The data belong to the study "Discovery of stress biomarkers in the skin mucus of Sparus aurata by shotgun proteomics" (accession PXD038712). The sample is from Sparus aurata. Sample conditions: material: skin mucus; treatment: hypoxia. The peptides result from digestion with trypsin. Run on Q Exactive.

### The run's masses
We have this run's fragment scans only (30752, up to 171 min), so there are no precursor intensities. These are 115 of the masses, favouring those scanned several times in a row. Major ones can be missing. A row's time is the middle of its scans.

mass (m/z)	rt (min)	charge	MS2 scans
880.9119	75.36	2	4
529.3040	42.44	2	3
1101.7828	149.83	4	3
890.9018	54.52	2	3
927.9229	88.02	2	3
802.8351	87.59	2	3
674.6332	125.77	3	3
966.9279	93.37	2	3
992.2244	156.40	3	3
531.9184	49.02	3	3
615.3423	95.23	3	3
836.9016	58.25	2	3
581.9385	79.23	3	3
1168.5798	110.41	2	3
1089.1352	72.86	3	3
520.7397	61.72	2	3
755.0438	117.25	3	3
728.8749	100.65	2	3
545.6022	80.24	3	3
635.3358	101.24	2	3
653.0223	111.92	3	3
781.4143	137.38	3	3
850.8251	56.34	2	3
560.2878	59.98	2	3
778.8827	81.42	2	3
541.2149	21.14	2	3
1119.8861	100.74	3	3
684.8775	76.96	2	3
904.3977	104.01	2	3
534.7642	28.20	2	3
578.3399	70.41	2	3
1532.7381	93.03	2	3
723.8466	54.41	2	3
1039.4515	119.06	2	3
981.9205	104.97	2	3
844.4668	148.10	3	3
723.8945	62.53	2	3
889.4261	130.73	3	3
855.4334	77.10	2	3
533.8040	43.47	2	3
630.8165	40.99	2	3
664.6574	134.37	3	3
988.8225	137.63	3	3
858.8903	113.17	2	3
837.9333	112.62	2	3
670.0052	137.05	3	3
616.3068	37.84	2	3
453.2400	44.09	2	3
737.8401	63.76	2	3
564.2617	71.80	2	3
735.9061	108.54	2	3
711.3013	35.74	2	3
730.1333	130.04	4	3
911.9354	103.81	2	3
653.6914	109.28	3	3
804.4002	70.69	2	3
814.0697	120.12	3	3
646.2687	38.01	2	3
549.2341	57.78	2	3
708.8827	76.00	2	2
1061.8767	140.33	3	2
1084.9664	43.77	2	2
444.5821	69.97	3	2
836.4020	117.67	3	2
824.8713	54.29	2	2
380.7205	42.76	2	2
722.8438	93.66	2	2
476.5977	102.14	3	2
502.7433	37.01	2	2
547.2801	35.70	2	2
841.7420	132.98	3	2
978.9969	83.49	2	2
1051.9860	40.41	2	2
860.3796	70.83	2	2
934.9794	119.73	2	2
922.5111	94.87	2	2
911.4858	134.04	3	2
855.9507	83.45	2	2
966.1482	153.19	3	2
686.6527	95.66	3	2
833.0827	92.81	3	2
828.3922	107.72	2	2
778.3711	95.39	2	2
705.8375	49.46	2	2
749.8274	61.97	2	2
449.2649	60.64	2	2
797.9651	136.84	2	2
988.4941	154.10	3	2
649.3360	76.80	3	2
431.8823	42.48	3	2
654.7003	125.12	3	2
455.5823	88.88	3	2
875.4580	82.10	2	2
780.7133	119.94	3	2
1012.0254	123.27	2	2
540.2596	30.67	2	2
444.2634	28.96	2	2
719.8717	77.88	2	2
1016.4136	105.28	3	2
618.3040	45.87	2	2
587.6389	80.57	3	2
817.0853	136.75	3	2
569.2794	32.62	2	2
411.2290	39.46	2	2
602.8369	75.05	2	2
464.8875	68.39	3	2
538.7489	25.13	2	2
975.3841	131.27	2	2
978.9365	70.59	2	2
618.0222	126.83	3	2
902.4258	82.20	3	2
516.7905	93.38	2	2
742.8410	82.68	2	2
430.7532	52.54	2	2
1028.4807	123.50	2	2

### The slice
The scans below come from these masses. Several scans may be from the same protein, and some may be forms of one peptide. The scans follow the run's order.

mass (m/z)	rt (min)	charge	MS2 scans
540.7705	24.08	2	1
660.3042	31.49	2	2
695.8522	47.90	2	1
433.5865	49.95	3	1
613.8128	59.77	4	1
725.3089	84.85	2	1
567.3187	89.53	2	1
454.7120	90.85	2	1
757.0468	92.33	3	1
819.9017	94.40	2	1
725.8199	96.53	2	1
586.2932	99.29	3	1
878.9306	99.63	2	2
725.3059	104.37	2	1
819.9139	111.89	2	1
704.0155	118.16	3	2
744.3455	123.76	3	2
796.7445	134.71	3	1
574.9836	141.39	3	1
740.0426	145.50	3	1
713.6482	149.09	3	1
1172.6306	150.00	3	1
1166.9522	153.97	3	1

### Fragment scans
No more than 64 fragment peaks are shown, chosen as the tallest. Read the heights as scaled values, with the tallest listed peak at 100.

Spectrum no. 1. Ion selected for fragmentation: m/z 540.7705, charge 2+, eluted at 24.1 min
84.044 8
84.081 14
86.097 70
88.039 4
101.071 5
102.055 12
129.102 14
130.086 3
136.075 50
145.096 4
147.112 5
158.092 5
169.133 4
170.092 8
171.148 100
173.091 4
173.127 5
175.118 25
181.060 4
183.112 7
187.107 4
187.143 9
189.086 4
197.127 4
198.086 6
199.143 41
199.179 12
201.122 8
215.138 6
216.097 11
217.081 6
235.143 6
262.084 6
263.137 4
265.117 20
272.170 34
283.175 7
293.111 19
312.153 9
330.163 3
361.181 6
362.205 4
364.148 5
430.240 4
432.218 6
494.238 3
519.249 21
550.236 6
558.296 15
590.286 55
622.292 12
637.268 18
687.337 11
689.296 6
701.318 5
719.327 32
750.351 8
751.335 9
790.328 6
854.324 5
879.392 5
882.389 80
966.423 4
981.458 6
Labelled peaks: 84.044 = Imm-E-18 | 102.055 = Imm-E | 136.075 = Imm-Y | 158.092 = y1-17 | 171.148 = a2 | 175.118 = y1 | 198.086 = int SAG-18 | 199.143 = b2 | 216.097 = int SAG | 235.143 = int VY-28 | 263.137 = int VY | 265.117 = int YE-28 | 293.111 = int YE | 361.181 = y3 | 362.205 = b3 | 364.148 = int YEA | 432.218 = y4 | 519.249 = y5 | 590.286 = y6 | 701.318 = y7-18 | 719.327 = y7 | 882.389 = y8 | 981.458 = y9
Putative IDs: {"VVYEASAGER": "firm"}
From: Annexin (LOC115592787, A0A671XRZ8)

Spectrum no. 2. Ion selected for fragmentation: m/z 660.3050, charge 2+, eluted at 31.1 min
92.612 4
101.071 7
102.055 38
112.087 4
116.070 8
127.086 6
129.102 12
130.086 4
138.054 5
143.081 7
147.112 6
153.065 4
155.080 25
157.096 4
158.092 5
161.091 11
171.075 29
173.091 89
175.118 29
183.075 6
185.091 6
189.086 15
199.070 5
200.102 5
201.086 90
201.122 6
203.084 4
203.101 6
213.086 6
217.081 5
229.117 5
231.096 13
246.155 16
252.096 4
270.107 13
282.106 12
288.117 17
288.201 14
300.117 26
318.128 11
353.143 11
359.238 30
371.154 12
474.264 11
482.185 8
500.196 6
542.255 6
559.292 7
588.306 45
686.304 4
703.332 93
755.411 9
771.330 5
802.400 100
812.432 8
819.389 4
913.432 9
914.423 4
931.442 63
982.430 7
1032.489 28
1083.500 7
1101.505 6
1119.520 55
Labelled peaks: 102.055 = Imm-E | 112.087 = Imm-R-17 | 158.092 = y1-17 | 161.091 = int ST-28 | 171.075 = int ST-18 | 173.091 = a2 | 175.118 = y1 | 183.075 = b2-18 | 189.086 = int ST | 199.070 = int ES-18 | 201.086 = b2 | 201.122 = int EV-28 | 203.101 = int TE-28 | 213.086 = int TE-18 | 217.081 = int ES | 229.117 = int EV | 231.096 = int TE | 246.155 = y2 | 270.107 = b3-18 | 288.117 = b3 | 300.117 = int EST-18 | 318.128 = int EST | 359.238 = y3 | 371.154 = b4-18 | 474.264 = y4 | 500.196 = b5-18 | 588.306 = y5 | 686.304 = y6-17 | 703.332 = y6 | 802.400 = y7 | 913.432 = y8-18 | 914.423 = y8-17 | 931.442 = y8 | 1032.489 = y9 | 1101.505 = y10-18 | 1119.520 = y10
Putative IDs: {"AESTEVDNDLAR": "firm"}
From: Annexin (LOC115592787, A0A671XRZ8)

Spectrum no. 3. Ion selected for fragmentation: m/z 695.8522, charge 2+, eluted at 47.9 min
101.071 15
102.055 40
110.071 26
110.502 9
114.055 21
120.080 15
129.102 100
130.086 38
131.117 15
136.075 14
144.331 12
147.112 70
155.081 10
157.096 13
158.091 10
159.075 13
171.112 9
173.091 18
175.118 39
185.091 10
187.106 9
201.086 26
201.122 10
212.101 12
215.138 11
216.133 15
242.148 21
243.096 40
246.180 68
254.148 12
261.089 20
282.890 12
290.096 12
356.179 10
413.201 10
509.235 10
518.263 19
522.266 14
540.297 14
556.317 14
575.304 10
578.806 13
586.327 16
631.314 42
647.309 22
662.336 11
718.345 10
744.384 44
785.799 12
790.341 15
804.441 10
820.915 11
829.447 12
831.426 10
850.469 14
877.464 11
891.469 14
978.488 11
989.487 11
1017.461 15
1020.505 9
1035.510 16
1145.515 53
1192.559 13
Labelled peaks: 102.055 = Imm-E | 110.071 = Imm-H | 114.055 = b1 | 129.102 = y1-18 | 130.086 = y1-17 | 147.112 = y1 | 243.096 = b2 | 246.180 = y2 | 356.179 = b3 | 413.201 = b4 | 518.263 = y10^2 | 647.309 = b6 | 744.384 = y7 | 978.488 = y9 | 1035.510 = y10 | 1145.515 = b11
Putative IDs: {"(ac)-AELGPHPNTADVK": "firm"}
From: Torsin-1A-interacting protein 1/2 AAA+ activator domain-containing protein (tor1aip2, A0A671VAL9)

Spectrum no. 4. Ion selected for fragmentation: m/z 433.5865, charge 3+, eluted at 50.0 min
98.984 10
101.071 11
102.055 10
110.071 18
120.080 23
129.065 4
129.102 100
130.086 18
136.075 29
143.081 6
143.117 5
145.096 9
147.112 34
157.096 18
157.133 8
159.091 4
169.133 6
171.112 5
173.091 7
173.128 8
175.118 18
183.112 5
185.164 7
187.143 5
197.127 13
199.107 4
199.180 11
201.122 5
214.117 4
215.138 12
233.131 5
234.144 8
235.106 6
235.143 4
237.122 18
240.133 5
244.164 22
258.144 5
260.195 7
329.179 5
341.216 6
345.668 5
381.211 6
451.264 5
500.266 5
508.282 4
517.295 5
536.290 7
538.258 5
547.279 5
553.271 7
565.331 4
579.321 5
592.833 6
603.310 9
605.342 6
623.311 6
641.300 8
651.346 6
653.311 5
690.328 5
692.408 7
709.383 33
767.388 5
Labelled peaks: 101.071 = Imm-Q | 102.055 = Imm-E | 129.102 = y1-18 | 130.086 = y1-17 | 147.112 = y1 | 175.118 = b3-18^2 | 260.195 = y2 | 500.266 = y4-17 | 508.282 = b5-17 | 517.295 = y4 | 651.346 = b7-18
Putative IDs: {"RPIGTGSIQELK": "good"}
From: Exocyst complex component 5 (EXOC5, A0A671UQN4)

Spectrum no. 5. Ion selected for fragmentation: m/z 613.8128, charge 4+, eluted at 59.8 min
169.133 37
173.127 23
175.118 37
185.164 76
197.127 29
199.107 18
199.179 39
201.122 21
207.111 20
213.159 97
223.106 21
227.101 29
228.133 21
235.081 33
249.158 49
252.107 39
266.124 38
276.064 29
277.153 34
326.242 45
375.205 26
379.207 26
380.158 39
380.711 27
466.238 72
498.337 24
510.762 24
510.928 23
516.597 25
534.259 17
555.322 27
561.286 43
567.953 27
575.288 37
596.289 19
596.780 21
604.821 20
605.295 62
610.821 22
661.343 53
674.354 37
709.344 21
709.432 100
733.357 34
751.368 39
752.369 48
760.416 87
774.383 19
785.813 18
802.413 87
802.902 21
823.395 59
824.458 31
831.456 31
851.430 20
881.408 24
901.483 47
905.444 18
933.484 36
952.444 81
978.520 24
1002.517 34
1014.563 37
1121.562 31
Labelled peaks: 175.118 = y1 | 266.124 = b3 | 375.205 = y7^2 | 379.207 = b4 | 466.238 = b5 | 510.762 = y10^2 | 516.597 = y15^3 | 555.322 = y5 | 561.286 = y11^2 | 567.953 = y17^3 | 610.821 = y12^2 | 661.343 = y13^2 | 733.357 = b8-18 | 751.368 = b8 | 774.383 = y15^2 | 802.902 = y16^2 | 851.430 = y17^2 | 905.444 = b10 | 933.484 = y9 | 1121.562 = y11
Putative IDs: {"GAHLSPTSPGPETVTSPSHGPVSPR": "firm"}
From: Disks large homolog 1 (LOC115590749, A0A671YPS3)
Probable co-eluting peptide: VLLVQVQSGQR (2+, m/z 613.86): 213.159 = b2 | 326.242 = b3 | 575.288 = y5 | 674.354 = y6 | 802.413 = y7 | 901.483 = y8 | 1014.563 = y9

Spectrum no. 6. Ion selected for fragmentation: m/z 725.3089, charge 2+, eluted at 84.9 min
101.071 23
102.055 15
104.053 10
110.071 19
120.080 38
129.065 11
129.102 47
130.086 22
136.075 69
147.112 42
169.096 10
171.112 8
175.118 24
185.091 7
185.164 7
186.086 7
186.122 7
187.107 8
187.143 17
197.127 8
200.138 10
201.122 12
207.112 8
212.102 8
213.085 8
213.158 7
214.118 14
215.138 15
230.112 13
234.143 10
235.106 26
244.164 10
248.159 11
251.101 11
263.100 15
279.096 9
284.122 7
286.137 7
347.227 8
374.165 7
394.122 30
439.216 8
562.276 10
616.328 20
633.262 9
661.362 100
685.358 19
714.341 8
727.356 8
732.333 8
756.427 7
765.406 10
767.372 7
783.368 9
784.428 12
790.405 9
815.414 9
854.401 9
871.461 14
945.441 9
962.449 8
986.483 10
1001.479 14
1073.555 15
Labelled peaks: 104.053 = Imm-M | 129.102 = y1-18 | 130.086 = y1-17 | 136.075 = Imm-Y | 147.112 = y1 | 214.118 = int AAA | 248.159 = y2 | 251.101 = a2 | 279.096 = b2 | 347.227 = y3 | 394.122 = b3 | 783.368 = y7 | 790.405 = y8-64 | 854.401 = y8
Putative IDs: {"YDDMAAAM(ox)MSVTK": "tentative", "YDDMAAAMM(ox)SVTK": "speculative"}
The fragments leave the site open.
From: Tyrosine 3-monooxygenase/tryptophan 5-monooxygenase activation protein, beta polypeptide like (LOC115567184, A0A671V5M6)
Probable co-eluting peptide: DRTQIAVSPNNNVVNIYEK (3+, m/z 725.38): 439.216 = y3 | 685.358 = b6 | 765.406 = y6 | 784.428 = b7 | 871.461 = b8

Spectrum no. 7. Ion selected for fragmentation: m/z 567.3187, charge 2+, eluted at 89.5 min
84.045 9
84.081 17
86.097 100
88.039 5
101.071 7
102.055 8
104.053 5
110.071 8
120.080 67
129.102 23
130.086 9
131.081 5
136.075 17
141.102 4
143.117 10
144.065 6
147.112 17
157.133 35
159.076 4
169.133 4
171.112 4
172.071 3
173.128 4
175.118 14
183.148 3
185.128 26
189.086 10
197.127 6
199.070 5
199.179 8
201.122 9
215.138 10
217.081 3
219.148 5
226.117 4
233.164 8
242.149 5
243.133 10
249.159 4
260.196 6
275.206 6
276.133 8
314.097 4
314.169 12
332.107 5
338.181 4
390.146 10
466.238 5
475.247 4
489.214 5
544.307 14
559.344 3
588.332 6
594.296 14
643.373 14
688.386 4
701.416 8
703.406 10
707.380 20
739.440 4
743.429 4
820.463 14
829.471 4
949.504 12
Labelled peaks: 84.045 = Imm-E-18 | 86.097 = Imm-L/I | 101.071 = Imm-Q | 102.055 = Imm-E | 136.075 = Imm-Y | 157.133 = a2 | 175.118 = y1 | 185.128 = b2 | 314.169 = b3 | 338.181 = y2 | 466.238 = y3 | 594.296 = y4 | 707.380 = y5 | 820.463 = y6 | 949.504 = y7
Putative IDs: {"ALELLQQYR": "firm"}
From: Disks large homolog 1 (LOC115590749, A0A671YPS3)

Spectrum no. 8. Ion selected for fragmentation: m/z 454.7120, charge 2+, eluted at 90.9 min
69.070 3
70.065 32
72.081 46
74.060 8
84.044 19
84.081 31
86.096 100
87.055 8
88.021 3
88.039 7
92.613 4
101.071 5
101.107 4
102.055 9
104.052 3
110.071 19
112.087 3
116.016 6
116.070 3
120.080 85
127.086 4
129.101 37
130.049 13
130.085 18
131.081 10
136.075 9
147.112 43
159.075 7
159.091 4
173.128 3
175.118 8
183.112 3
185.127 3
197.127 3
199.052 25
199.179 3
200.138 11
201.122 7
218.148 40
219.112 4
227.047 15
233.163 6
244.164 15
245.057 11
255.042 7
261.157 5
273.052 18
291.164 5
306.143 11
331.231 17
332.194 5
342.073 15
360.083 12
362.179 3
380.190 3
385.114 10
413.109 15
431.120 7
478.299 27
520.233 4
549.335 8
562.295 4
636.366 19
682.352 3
Labelled peaks: 84.044 = Imm-E-18 | 84.081 = Imm-K-17 | 86.096 = Imm-L/I | 101.107 = Imm-K | 102.055 = Imm-E | 116.016 = a1 | 120.080 = Imm-F | 129.101 = y1-18 | 130.085 = y1-17 | 131.081 = int SA-28 | 147.112 = y1 | 159.075 = int SA | 185.127 = int LA | 200.138 = y2-18 | 201.122 = y2-17 | 218.148 = y2 | 219.112 = int AF | 233.163 = int FL-28 | 245.057 = a2 | 255.042 = b2-18 | 261.157 = int FL | 273.052 = b2 | 306.143 = int SAF | 331.231 = y3 | 332.194 = int AFL | 342.073 = b3-18 | 360.083 = b3 | 413.109 = b4-18 | 431.120 = b4 | 478.299 = y4 | 549.335 = y5 | 636.366 = y6
Putative IDs: {"C(pyrocam)ESAFLAK": "fair"}
From: Large ribosomal subunit protein eL24 (RPL24, A0A671V7J4), if the peptide is right

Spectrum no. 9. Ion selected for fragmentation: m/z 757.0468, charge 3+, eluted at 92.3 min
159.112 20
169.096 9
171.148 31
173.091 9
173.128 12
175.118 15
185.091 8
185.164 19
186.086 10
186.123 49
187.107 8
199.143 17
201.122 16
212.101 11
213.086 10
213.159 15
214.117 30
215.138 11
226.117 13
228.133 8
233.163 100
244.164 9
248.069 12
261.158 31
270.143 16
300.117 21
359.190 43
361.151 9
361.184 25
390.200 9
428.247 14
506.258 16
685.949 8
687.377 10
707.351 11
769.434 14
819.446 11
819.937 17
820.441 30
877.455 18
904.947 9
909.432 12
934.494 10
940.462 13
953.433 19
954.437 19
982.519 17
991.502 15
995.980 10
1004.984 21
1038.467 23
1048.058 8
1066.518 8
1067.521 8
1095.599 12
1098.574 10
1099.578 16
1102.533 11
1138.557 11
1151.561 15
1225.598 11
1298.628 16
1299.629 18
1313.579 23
Labelled peaks: 233.163 = a2 | 261.158 = b2 | 359.190 = int GTSI | 390.200 = b3 | 428.247 = int IQSV | 819.446 = y8 | 904.947 = y16^2 | 940.462 = y17^2 | 982.519 = y9 | 995.980 = y18-18^2 | 1004.984 = y18^2 | 1095.599 = y10
Putative IDs: {"FIEAGQYNNHLYGTSIQSVK": "good"}
From: Disks large homolog 1 (LOC115590749, A0A671YPS3)

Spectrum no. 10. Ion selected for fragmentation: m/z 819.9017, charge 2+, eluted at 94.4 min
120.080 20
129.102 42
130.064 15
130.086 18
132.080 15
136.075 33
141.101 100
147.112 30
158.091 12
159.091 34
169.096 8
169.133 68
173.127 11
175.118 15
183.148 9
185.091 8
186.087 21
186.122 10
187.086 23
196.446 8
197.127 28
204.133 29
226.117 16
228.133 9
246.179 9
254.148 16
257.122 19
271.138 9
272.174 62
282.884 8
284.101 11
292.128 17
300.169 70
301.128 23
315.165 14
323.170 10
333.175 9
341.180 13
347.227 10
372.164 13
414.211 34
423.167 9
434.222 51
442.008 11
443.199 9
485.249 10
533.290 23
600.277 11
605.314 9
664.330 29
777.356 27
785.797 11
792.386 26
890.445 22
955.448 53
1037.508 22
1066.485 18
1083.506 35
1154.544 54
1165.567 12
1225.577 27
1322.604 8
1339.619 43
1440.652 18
Labelled peaks: 129.102 = y1-18 | 130.086 = y1-17 | 136.075 = Imm-Y | 147.112 = y1 | 158.091 = int NA-28 | 159.091 = Imm-W | 186.087 = int NA | 186.122 = y2-18 | 204.133 = y2 | 257.122 = int NAA | 271.138 = int AAQ | 272.174 = a2 | 292.128 = int QY | 300.169 = b2 | 301.128 = int WN | 315.165 = y3-18 | 333.175 = y3 | 372.164 = int WNA | 414.211 = b3 | 423.167 = int YQM | 434.222 = y4 | 443.199 = int WNAA | 485.249 = b4 | 533.290 = y5 | 664.330 = y6 | 792.386 = y7 | 955.448 = y8 | 1066.485 = y9-17 | 1083.506 = y9 | 1154.544 = y10 | 1225.577 = y11 | 1322.604 = y12-17 | 1339.619 = y12
Putative IDs: {"LWNAAQYQMVTEGK": "firm"}
From: Deoxyribodipyrimidine photo-lyase (cpdp, A0A671ULS9)

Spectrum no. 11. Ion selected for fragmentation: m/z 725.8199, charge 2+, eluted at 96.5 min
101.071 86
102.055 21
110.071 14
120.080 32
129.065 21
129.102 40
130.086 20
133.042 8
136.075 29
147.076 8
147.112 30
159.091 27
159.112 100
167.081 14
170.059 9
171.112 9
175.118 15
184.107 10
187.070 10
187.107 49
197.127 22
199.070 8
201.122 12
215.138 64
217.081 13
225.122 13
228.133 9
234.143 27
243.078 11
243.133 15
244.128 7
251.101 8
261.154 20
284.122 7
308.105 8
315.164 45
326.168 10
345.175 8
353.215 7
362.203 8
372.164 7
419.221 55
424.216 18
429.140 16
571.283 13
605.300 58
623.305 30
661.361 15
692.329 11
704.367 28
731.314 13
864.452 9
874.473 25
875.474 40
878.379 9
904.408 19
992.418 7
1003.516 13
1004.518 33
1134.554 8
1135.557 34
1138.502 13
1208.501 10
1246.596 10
Labelled peaks: 102.055 = a1 | 120.080 = Imm-F | 129.102 = y1-18 | 130.086 = y1-17 | 133.042 = Imm-C(cam) | 136.075 = Imm-Y | 147.112 = y1 | 215.138 = a2 | 225.122 = b2-18 | 243.133 = b2 | 244.128 = y2-17 | 261.154 = y2 | 326.168 = b3-18 | 424.216 = y3 | 571.283 = y4 | 731.314 = y5 | 878.379 = y6 | 992.418 = y7 | 1208.501 = y9
Putative IDs: {"ELTDNFC(cam)FYNK": "firm"}
From: Deoxyribodipyrimidine photo-lyase (cpdp, A0A671ULS9)
Probable co-eluting peptide: SVQMEGLVWGQSK (2+, m/z 724.86): 187.107 = b2 | 234.143 = y2 | 315.164 = b3 | 362.203 = y3 | 419.221 = y4 | 605.300 = y5 | 704.367 = y6 | 874.473 = y8 | 1003.516 = y9 | 1134.554 = y10

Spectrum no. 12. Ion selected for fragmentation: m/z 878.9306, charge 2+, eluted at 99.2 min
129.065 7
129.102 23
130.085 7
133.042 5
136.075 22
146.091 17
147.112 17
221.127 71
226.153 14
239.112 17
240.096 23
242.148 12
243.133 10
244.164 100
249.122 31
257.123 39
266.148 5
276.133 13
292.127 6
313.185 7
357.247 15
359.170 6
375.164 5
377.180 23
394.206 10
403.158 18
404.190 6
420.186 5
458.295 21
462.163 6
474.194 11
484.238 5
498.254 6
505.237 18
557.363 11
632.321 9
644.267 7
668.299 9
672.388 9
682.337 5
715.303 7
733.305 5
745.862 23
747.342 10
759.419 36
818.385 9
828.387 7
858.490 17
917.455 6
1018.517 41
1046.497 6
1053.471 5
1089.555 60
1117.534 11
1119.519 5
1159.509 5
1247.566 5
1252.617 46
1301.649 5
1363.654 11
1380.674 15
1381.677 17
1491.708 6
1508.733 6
Labelled peaks: 129.102 = y1-18 | 130.085 = y1-17 | 133.042 = Imm-C(cam) | 136.075 = Imm-Y | 147.112 = y1 | 221.127 = a2 | 226.153 = y2-18 | 244.164 = y2 | 249.122 = b2 | 257.123 = int QQ | 276.133 = int FQ | 292.127 = int QY | 357.247 = y3 | 359.170 = b3-18 | 377.180 = b3 | 404.190 = int FQQ | 420.186 = int QQY | 458.295 = y4 | 462.163 = int C(cam)VSD | 505.237 = b4 | 557.363 = y5 | 668.299 = b5 | 672.388 = y6 | 745.862 = y13-18^2 | 759.419 = y7 | 858.490 = y8 | 1018.517 = y9 | 1089.555 = y10 | 1252.617 = y11 | 1363.654 = y12-17 | 1380.674 = y12 | 1381.677 = y12 isotope | 1491.708 = y13-17 | 1508.733 = y13
Putative IDs: {"TFQQYAC(cam)VSDVTLPK": "firm"}
From: Annexin (LOC115592787, A0A671XRZ8)

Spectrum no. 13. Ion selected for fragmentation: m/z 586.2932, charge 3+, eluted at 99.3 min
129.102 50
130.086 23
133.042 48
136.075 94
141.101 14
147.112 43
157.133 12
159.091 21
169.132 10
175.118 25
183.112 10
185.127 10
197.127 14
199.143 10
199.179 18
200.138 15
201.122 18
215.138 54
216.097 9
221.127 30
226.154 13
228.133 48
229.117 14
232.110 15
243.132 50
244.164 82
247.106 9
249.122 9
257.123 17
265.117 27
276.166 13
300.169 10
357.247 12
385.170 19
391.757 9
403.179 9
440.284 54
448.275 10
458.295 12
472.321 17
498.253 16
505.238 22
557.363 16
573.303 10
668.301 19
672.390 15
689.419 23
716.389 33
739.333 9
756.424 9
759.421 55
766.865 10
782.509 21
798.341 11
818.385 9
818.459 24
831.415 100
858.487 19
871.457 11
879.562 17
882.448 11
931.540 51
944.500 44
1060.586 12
Same neutral mass as scan 12, at another charge and at about the same time. The peaks in common include scan 12's y1, y2, y3, y4, y5, y6, y7 and y8.
Labelled peaks: 129.102 = y1-18 | 130.086 = y1-17 | 133.042 = Imm-C(cam) | 136.075 = Imm-Y | 147.112 = y1 | 221.127 = a2 | 226.154 = y2-18 | 244.164 = y2 | 249.122 = b2 | 357.247 = y3 | 403.179 = int SDVT | 440.284 = y4-18 | 458.295 = y4 | 505.238 = b4 | 557.363 = y5 | 668.301 = b5 | 672.390 = y6 | 739.333 = b6 | 759.421 = y7 | 858.487 = y8
Putative IDs: {"TFQQYAC(cam)VSDVTLPK": "firm"}
From: Annexin (LOC115592787, A0A671XRZ8)
Probable co-eluting peptide: GGIIDEDALLR (2+, m/z 586.32): 175.118 = y1 | 228.133 = b3 | 472.321 = y4 | 716.389 = y6 | 831.415 = y7 | 944.500 = y8

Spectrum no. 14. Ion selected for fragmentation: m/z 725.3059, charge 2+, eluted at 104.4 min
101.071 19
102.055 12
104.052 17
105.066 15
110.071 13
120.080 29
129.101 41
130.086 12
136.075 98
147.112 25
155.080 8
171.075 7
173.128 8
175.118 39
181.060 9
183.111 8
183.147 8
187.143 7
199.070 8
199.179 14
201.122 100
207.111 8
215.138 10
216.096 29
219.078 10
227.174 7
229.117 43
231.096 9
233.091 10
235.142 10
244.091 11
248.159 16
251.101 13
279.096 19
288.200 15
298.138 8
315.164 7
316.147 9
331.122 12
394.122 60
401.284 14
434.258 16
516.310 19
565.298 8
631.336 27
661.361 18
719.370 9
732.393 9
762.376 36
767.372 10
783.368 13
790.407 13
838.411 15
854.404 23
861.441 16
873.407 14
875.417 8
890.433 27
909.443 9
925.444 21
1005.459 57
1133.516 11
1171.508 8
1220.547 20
Labelled peaks: 104.052 = Imm-M | 129.101 = y1-18 | 130.086 = y1-17 | 136.075 = Imm-Y | 147.112 = y1 | 248.159 = y2 | 251.101 = a2 | 279.096 = b2 | 394.122 = b3 | 434.258 = y4 | 565.298 = y5 | 719.370 = y7-64 | 783.368 = y7 | 790.407 = y8-64 | 854.404 = y8 | 861.441 = y9-64 | 925.444 = y9 | 1171.508 = y11
Putative IDs: {"YDDMAAAM(ox)MSVTK": "good", "YDDM(ox)AAAMMSVTK": "speculative"}
The fragments leave the site open.
From: Tyrosine 3-monooxygenase/tryptophan 5-monooxygenase activation protein, beta polypeptide like (LOC115567184, A0A671V5M6)
Probable co-eluting peptide: DLSQDQMDDILR (2+, m/z 724.84): 175.118 = y1 | 229.117 = b2 | 288.200 = y2 | 316.147 = b3 | 401.284 = y3 | 516.310 = y4 | 631.336 = y5 | 762.376 = y6 | 890.433 = y7 | 1005.459 = y8 | 1133.516 = y9 | 1220.547 = y10

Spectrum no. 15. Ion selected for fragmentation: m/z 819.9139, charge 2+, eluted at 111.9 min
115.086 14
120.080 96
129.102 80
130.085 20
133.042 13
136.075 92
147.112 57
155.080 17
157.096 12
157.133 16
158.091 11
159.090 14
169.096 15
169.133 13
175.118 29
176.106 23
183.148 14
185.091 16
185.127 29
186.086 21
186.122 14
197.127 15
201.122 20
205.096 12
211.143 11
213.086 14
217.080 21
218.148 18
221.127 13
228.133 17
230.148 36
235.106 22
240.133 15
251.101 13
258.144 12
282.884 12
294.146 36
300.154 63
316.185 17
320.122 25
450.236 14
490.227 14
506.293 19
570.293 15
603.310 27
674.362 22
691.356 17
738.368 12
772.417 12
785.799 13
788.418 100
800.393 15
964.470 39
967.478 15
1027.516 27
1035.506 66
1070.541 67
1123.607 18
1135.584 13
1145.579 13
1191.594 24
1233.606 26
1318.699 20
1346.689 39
Labelled peaks: -
Putative IDs: no confident match

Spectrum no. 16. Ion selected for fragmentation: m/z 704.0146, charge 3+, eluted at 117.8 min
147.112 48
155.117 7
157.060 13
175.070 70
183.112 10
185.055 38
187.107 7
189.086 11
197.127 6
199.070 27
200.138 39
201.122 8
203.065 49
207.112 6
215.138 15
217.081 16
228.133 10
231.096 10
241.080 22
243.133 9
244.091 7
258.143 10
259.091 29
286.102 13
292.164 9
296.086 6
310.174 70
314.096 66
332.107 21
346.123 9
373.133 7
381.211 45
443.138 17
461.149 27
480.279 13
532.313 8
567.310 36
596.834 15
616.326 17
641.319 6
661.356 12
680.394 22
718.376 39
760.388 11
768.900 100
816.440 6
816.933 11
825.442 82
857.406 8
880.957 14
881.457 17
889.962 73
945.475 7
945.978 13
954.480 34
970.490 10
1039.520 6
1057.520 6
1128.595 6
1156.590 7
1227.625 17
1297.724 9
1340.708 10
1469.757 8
Labelled peaks: 147.112 = y1 | 175.070 = a2 | 183.112 = int LS-18 | 185.055 = b2-18 | 187.107 = int SV | 189.086 = int SE-28 | 197.127 = int LT-18 | 199.070 = int SE-18 | 200.138 = int NL-28 | 201.122 = int LS | 203.065 = b2 | 215.138 = int LT | 217.081 = int SE | 228.133 = int NL | 231.096 = int EE-28 | 241.080 = int EE-18 | 243.133 = int EL | 244.091 = int NE | 258.143 = int SVA | 259.091 = int EE | 292.164 = y2-18 | 310.174 = y2 | 314.096 = b3-18 | 332.107 = b3 | 346.123 = int SEE | 373.133 = int NEE | 381.211 = y3 | 443.138 = b4-18 | 461.149 = b4 | 480.279 = y4 | 532.313 = y9^2 | 567.310 = y5 | 596.834 = y10^2 | 661.356 = y11^2 | 680.394 = y6 | 718.376 = y12^2 | 760.388 = y13-17^2 | 768.900 = y13^2 | 816.440 = y14-18^2 | 816.933 = y14-17^2 | 825.442 = y14^2 | 880.957 = y15-18^2 | 881.457 = y15-17^2 | 889.962 = y15^2 | 945.475 = y16-18^2 | 945.978 = y16-17^2 | 954.480 = y16^2
Putative IDs: {"DSEELTNEERNLLSVAYK": "firm"}
From: Tyrosine 3-monooxygenase/tryptophan 5-monooxygenase activation protein, beta polypeptide like (LOC115567184, A0A671V5M6)

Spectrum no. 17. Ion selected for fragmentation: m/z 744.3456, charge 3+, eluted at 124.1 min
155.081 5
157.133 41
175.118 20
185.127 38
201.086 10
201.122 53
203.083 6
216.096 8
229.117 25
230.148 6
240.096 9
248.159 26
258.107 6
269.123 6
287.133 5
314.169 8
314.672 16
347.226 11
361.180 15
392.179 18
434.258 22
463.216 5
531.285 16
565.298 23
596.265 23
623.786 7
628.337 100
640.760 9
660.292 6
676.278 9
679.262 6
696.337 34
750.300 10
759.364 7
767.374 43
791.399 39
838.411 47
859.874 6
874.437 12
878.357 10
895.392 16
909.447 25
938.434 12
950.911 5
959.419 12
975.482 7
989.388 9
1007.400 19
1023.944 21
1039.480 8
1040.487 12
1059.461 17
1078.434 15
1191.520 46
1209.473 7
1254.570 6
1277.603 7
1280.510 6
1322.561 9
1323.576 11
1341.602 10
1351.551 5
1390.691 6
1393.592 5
Against scan 14, this peptide measures about 781.42 Da heavier. Shared peaks include that scan's y2, y4 and y5.
Labelled peaks: 157.133 = a2 | 185.127 = b2 | 201.086 = int AE | 201.122 = int VT | 203.083 = int MA | 230.148 = y2-18 | 240.096 = int EQ-18 | 248.159 = y2 | 258.107 = int EQ | 314.169 = b3 | 347.226 = y3 | 434.258 = y4 | 565.298 = y5 | 596.265 = b10^2 | 696.337 = y6 | 767.374 = y7 | 838.411 = y8 | 859.874 = y15^2 | 895.392 = y16^2 | 909.447 = y9 | 950.911 = y17-17^2 | 959.419 = y17^2 | 1023.944 = y18^2 | 1040.487 = y10 | 1059.461 = y19^2 | 1191.520 = b10 | 1322.561 = b11 | 1393.592 = b12
Putative IDs: {"LAEQAERYDDMAAAMMSVTK": "firm"}
From: Tyrosine 3-monooxygenase/tryptophan 5-monooxygenase activation protein, beta polypeptide like (LOC115567184, A0A671V5M6)
Probable co-eluting peptide: DLYANTVLSGGTTM(ox)YPGIADR (3+, m/z 744.36): 175.118 = y1 | 229.117 = b2 | 361.180 = y3 | 392.179 = b3 | 463.216 = b4 | 531.285 = y5 | 628.337 = y6 | 791.399 = y7 | 938.434 = y8 | 1039.480 = y9 | 1254.570 = y12 | 1341.602 = y13

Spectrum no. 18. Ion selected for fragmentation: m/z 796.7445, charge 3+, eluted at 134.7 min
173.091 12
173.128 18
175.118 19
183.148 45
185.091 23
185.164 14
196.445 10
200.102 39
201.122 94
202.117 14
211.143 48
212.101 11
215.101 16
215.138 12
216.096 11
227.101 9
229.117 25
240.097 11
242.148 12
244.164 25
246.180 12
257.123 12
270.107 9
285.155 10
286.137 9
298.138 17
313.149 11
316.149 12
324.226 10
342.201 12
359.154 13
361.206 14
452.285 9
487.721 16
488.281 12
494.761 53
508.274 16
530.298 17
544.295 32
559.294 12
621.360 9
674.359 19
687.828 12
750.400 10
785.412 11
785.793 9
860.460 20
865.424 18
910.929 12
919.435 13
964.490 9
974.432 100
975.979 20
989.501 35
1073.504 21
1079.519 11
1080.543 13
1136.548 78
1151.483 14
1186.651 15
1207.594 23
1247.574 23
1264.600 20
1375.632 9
Labelled peaks: 201.122 = a2 | 229.117 = b2 | 244.164 = y2 | 286.137 = int VDA | 324.226 = int IPL | 452.285 = int PLIQ | 487.721 = y8^2 | 974.432 = y8 | 1073.504 = y9 | 1080.543 = y19^2
Putative IDs: {"DIPLIQVDAHNVVPC(cam)WEASPK": "tentative"}
From: Deoxyribodipyrimidine photo-lyase (cpdp, A0A671ULS9), if the peptide is right
Probable co-eluting peptide: VDTAAFESVWNNIK (2+, m/z 797.40): 215.101 = b2 | 316.149 = b3 | 488.281 = y4 | 674.359 = y5 | 860.460 = y7 | 989.501 = y8

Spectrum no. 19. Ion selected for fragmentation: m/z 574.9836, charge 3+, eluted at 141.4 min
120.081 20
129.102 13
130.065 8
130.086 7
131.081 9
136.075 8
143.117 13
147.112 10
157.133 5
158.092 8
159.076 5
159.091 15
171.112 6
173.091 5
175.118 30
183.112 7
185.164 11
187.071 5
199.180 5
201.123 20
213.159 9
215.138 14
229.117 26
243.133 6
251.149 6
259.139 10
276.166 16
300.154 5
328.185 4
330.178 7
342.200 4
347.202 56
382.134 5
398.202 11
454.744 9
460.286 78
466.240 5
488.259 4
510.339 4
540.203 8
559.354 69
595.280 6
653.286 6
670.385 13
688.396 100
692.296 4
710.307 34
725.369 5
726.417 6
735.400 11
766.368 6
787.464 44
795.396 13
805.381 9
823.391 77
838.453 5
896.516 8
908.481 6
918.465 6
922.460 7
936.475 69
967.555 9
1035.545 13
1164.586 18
Labelled peaks: 131.081 = int GT-28 | 143.117 = a2 | 158.092 = y1-17 | 159.076 = int GT | 171.112 = b2 | 173.091 = int AT | 175.118 = y1 | 185.164 = int LV-28 | 201.123 = int DI-28 | 213.159 = int LV | 229.117 = int DI | 259.139 = y2-17 | 276.166 = y2 | 328.185 = int VEV | 330.178 = y3-17 | 342.200 = int DIL | 347.202 = y3 | 382.134 = int HED | 460.286 = y4 | 466.240 = b5 | 559.354 = y5 | 595.280 = b6 | 670.385 = y6-18 | 688.396 = y6 | 692.296 = b7-18 | 710.307 = b7 | 787.464 = y7 | 795.396 = a8 | 805.381 = b8-18 | 823.391 = b8 | 908.481 = a9 | 918.465 = b9-18 | 936.475 = b9 | 1035.545 = b10 | 1164.586 = b11
Putative IDs: {"GLGTHEDILVEVLATR": "firm"}
From: Annexin (LOC115592787, A0A671XRZ8)

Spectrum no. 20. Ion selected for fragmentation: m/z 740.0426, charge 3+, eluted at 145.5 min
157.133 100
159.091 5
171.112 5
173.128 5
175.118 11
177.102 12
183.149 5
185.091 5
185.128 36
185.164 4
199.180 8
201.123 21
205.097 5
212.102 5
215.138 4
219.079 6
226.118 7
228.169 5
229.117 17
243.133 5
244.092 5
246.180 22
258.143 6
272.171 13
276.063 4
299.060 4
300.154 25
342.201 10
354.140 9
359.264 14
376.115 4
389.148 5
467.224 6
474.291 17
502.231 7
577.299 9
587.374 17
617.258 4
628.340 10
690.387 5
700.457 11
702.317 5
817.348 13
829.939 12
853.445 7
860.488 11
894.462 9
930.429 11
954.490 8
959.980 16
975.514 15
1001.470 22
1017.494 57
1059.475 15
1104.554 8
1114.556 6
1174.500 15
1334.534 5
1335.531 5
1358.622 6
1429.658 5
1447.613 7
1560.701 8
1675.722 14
Labelled peaks: 157.133 = a2 | 185.128 = b2 | 201.123 = int LD-28 | 215.138 = int EL-28 | 228.169 = y2-18 | 229.117 = int LD | 243.133 = int EL | 246.180 = y2 | 276.063 = int DC(cam) | 300.154 = b3 | 342.201 = int LID | 359.264 = y3 | 376.115 = int DME | 389.148 = int DC(cam)L | 474.291 = y4 | 502.231 = int DC(cam)LI | 587.374 = y5 | 700.457 = y6 | 829.939 = y14^2 | 860.488 = y7 | 894.462 = y15^2 | 930.429 = b16^2 | 959.980 = y16^2 | 975.514 = y8 | 1001.470 = b9 | 1017.494 = y17^2 | 1104.554 = y9 | 1114.556 = b10 | 1358.622 = b12
Putative IDs: {"ALDMELRGDIEDC(cam)LIDIVK": "firm"}
From: Annexin (LOC115592787, A0A671XRZ8)
Probable co-eluting peptide: GFFDPNTEENLTYLGLMEK (3+, m/z 740.02): 205.097 = b2 | 577.299 = y5 | 690.387 = y6 | 853.445 = y7 | 954.490 = y8

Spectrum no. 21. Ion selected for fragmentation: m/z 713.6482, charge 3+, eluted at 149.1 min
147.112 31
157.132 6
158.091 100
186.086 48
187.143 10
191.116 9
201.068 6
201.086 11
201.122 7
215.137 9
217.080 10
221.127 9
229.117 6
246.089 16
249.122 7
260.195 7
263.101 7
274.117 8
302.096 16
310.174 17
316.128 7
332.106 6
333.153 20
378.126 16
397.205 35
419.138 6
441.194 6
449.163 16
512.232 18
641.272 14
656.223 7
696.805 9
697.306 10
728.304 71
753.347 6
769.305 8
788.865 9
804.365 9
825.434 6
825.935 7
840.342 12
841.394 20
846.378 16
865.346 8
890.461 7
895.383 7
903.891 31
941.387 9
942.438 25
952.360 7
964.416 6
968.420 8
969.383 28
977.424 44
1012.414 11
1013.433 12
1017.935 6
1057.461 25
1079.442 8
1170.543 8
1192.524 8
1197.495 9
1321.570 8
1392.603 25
Labelled peaks: 147.112 = y1 | 158.091 = a2 | 186.086 = b2 | 187.143 = int TL-28 | 201.122 = int LS | 215.137 = int TL | 217.080 = int DT | 229.117 = int LD | 263.101 = int FD | 302.096 = int DDA | 310.174 = y2 | 316.128 = b3-17 | 332.106 = int SED | 333.153 = b3 | 378.126 = int FDD | 397.205 = y3 | 419.138 = int SEDS | 449.163 = int AFDD | 512.232 = y4 | 641.272 = y5 | 696.805 = y12^2 | 697.306 = y12^2 isotope | 728.304 = y6 | 753.347 = y13^2 | 788.865 = y14^2 | 841.394 = y7 | 846.378 = y15^2 | 895.383 = y16-17^2 | 903.891 = y16^2 | 941.387 = a9 | 942.438 = y8 | 952.360 = b9-17 | 968.420 = y17-18^2 | 969.383 = b9 | 977.424 = y17^2 | 1057.461 = y9 | 1170.543 = y10 | 1197.495 = b11 | 1321.570 = y11 | 1392.603 = y12
Putative IDs: {"NAFDDAIAELDTLSEDSYK plus a sodium ion in place of a proton (+21.982 Da), site not determined": "good"}
From: Tyrosine 3-monooxygenase/tryptophan 5-monooxygenase activation protein, beta polypeptide like (LOC115567184, A0A671V5M6)

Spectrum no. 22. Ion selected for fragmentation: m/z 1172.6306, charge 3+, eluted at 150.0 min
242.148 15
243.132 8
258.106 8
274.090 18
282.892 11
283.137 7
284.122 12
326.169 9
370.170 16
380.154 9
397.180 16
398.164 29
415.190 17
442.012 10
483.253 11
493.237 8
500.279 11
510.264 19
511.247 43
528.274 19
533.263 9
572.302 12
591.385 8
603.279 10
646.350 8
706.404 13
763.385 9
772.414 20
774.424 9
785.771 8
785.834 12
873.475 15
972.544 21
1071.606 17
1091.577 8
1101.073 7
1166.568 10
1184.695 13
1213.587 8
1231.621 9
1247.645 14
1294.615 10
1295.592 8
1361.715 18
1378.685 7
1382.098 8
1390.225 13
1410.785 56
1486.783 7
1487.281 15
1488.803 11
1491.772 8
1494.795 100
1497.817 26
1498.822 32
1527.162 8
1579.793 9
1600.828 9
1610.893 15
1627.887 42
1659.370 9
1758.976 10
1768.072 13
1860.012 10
Labelled peaks: 242.148 = int LQ | 243.132 = int EL | 258.106 = int QE | 283.137 = b3-18 | 284.122 = b3-17 | 397.180 = b4-18 | 398.164 = b4-17 | 415.190 = b4 | 500.279 = a5 | 510.264 = b5-18 | 511.247 = b5-17 | 528.274 = b5 | 533.263 = y4 | 591.385 = int PLGPII | 646.350 = y5 | 873.475 = y7 | 972.544 = y8 | 1071.606 = y9 | 1091.577 = y19^2 | 1184.695 = y10 | 1247.645 = y22-17^2 | 1410.785 = y12 | 1494.795 = y27^2 | 1497.817 = y13 | 1498.822 = y13 isotope | 1610.893 = y14
Putative IDs: {"QATNLPLGPIIDTHGETFLSPELVVNLLQETR": "good"}
From: Exocyst complex component 5 (EXOC5, A0A671UQN4)

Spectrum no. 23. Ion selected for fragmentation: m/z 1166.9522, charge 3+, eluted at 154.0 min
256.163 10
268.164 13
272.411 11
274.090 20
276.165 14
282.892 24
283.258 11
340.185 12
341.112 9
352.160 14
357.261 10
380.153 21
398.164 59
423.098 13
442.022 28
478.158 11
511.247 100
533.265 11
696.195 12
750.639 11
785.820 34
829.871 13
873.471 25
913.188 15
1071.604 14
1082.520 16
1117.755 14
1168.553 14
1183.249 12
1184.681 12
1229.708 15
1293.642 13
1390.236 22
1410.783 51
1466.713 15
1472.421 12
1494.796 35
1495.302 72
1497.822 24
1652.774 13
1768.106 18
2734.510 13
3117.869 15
Compared with scan 22, this peptide measures about 17.04 Da lighter. Shared peaks include that scan's y4, y7, y9, y10, y12, y13 and y27^2. Moved by the same mass: scan 22's b4 to 398.164, b5 to 511.247.
Labelled peaks: 268.164 = int PLG | 276.165 = y2 | 340.185 = int PEL | 380.153 = b4-18 | 398.164 = b4 | 511.247 = b5 | 533.265 = y4 | 873.471 = y7 | 1071.604 = y9 | 1184.681 = y10 | 1410.783 = y12 | 1494.796 = y27^2 | 1495.302 = y27^2 isotope | 1497.822 = y13
Putative IDs: {"(pyro)-QATNLPLGPIIDTHGETFLSPELVVNLLQETR": "good"}
From: Exocyst complex component 5 (EXOC5, A0A671UQN4)

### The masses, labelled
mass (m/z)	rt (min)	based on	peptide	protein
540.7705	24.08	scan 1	VVYEASAGER	Annexin (A0A671XRZ8)
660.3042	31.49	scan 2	AESTEVDNDLAR	Annexin (A0A671XRZ8)
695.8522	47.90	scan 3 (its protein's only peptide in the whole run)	(ac)-AELGPHPNTADVK	tor1aip2 (rests on one peptide)
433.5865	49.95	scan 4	RPIGTGSIQELK	EXOC5
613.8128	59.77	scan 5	GAHLSPTSPGPETVTSPSHGPVSPR	Disks large homolog 1 (A0A671YPS3)
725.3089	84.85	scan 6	YDDMAAAM(ox)MSVTK (site uncertain)	Tyrosine 3-monooxygenase/tryptophan 5-monooxygenase activation protein, beta polypeptide like (A0A671V5M6)
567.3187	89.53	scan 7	ALELLQQYR	Disks large homolog 1 (A0A671YPS3)
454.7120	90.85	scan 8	C(pyrocam)ESAFLAK (uncertain)	RPL24, if the peptide is right
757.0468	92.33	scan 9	FIEAGQYNNHLYGTSIQSVK	Disks large homolog 1 (A0A671YPS3)
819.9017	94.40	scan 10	LWNAAQYQMVTEGK	cpdp
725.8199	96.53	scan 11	ELTDNFC(cam)FYNK	cpdp
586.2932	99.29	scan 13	TFQQYAC(cam)VSDVTLPK	Annexin (A0A671XRZ8)
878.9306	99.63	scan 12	TFQQYAC(cam)VSDVTLPK	Annexin (A0A671XRZ8)
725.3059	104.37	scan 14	YDDMAAAM(ox)MSVTK (site uncertain)	Tyrosine 3-monooxygenase/tryptophan 5-monooxygenase activation protein, beta polypeptide like (A0A671V5M6)
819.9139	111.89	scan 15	no label	-
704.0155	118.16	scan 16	DSEELTNEERNLLSVAYK	Tyrosine 3-monooxygenase/tryptophan 5-monooxygenase activation protein, beta polypeptide like (A0A671V5M6)
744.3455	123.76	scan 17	LAEQAERYDDMAAAMMSVTK	Tyrosine 3-monooxygenase/tryptophan 5-monooxygenase activation protein, beta polypeptide like (A0A671V5M6)
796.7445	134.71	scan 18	DIPLIQVDAHNVVPC(cam)WEASPK (uncertain)	cpdp, if the peptide is right
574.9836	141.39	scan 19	GLGTHEDILVEVLATR	Annexin (A0A671XRZ8)
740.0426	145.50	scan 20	ALDMELRGDIEDC(cam)LIDIVK	Annexin (A0A671XRZ8)
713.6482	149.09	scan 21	NAFDDAIAELDTLSEDSYK with a sodium ion in place of a proton (+21.982 Da); the site is not settled	Tyrosine 3-monooxygenase/tryptophan 5-monooxygenase activation protein, beta polypeptide like (A0A671V5M6)
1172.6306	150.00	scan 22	QATNLPLGPIIDTHGETFLSPELVVNLLQETR	EXOC5
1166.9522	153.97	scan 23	(pyro)-QATNLPLGPIIDTHGETFLSPELVVNLLQETR	EXOC5

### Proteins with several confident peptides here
- Scans 1, 2, 12, 13, 19 and 20: 5 peptides of Annexin (LOC115592787, A0A671XRZ8). These scans cover residues 82-91, 129-144, 189-200 and 236-269 of its 346 residues.
- Scans 4, 22 and 23: 2 peptides of Exocyst complex component 5 (EXOC5, A0A671UQN4). These scans cover residues 377-388 and 393-424 of its 710 residues.
- Scans 5, 7 and 9: 3 peptides of Disks large homolog 1 (LOC115590749, A0A671YPS3). These scans cover residues 11-19, 337-361 and 981-1000 of its 1107 residues.
- Scans 6, 14, 16, 17 and 21: 4 peptides of Tyrosine 3-monooxygenase/tryptophan 5-monooxygenase activation protein, beta polypeptide like (LOC115567184, A0A671V5M6). These scans cover residues 15-52 and 198-216 of its 248 residues.
- Scans 10 and 11: 2 peptides of Deoxyribodipyrimidine photo-lyase (cpdp, A0A671ULS9). These scans cover residues 388-398 and 440-453 of its 547 residues. Scan 18 may belong here too.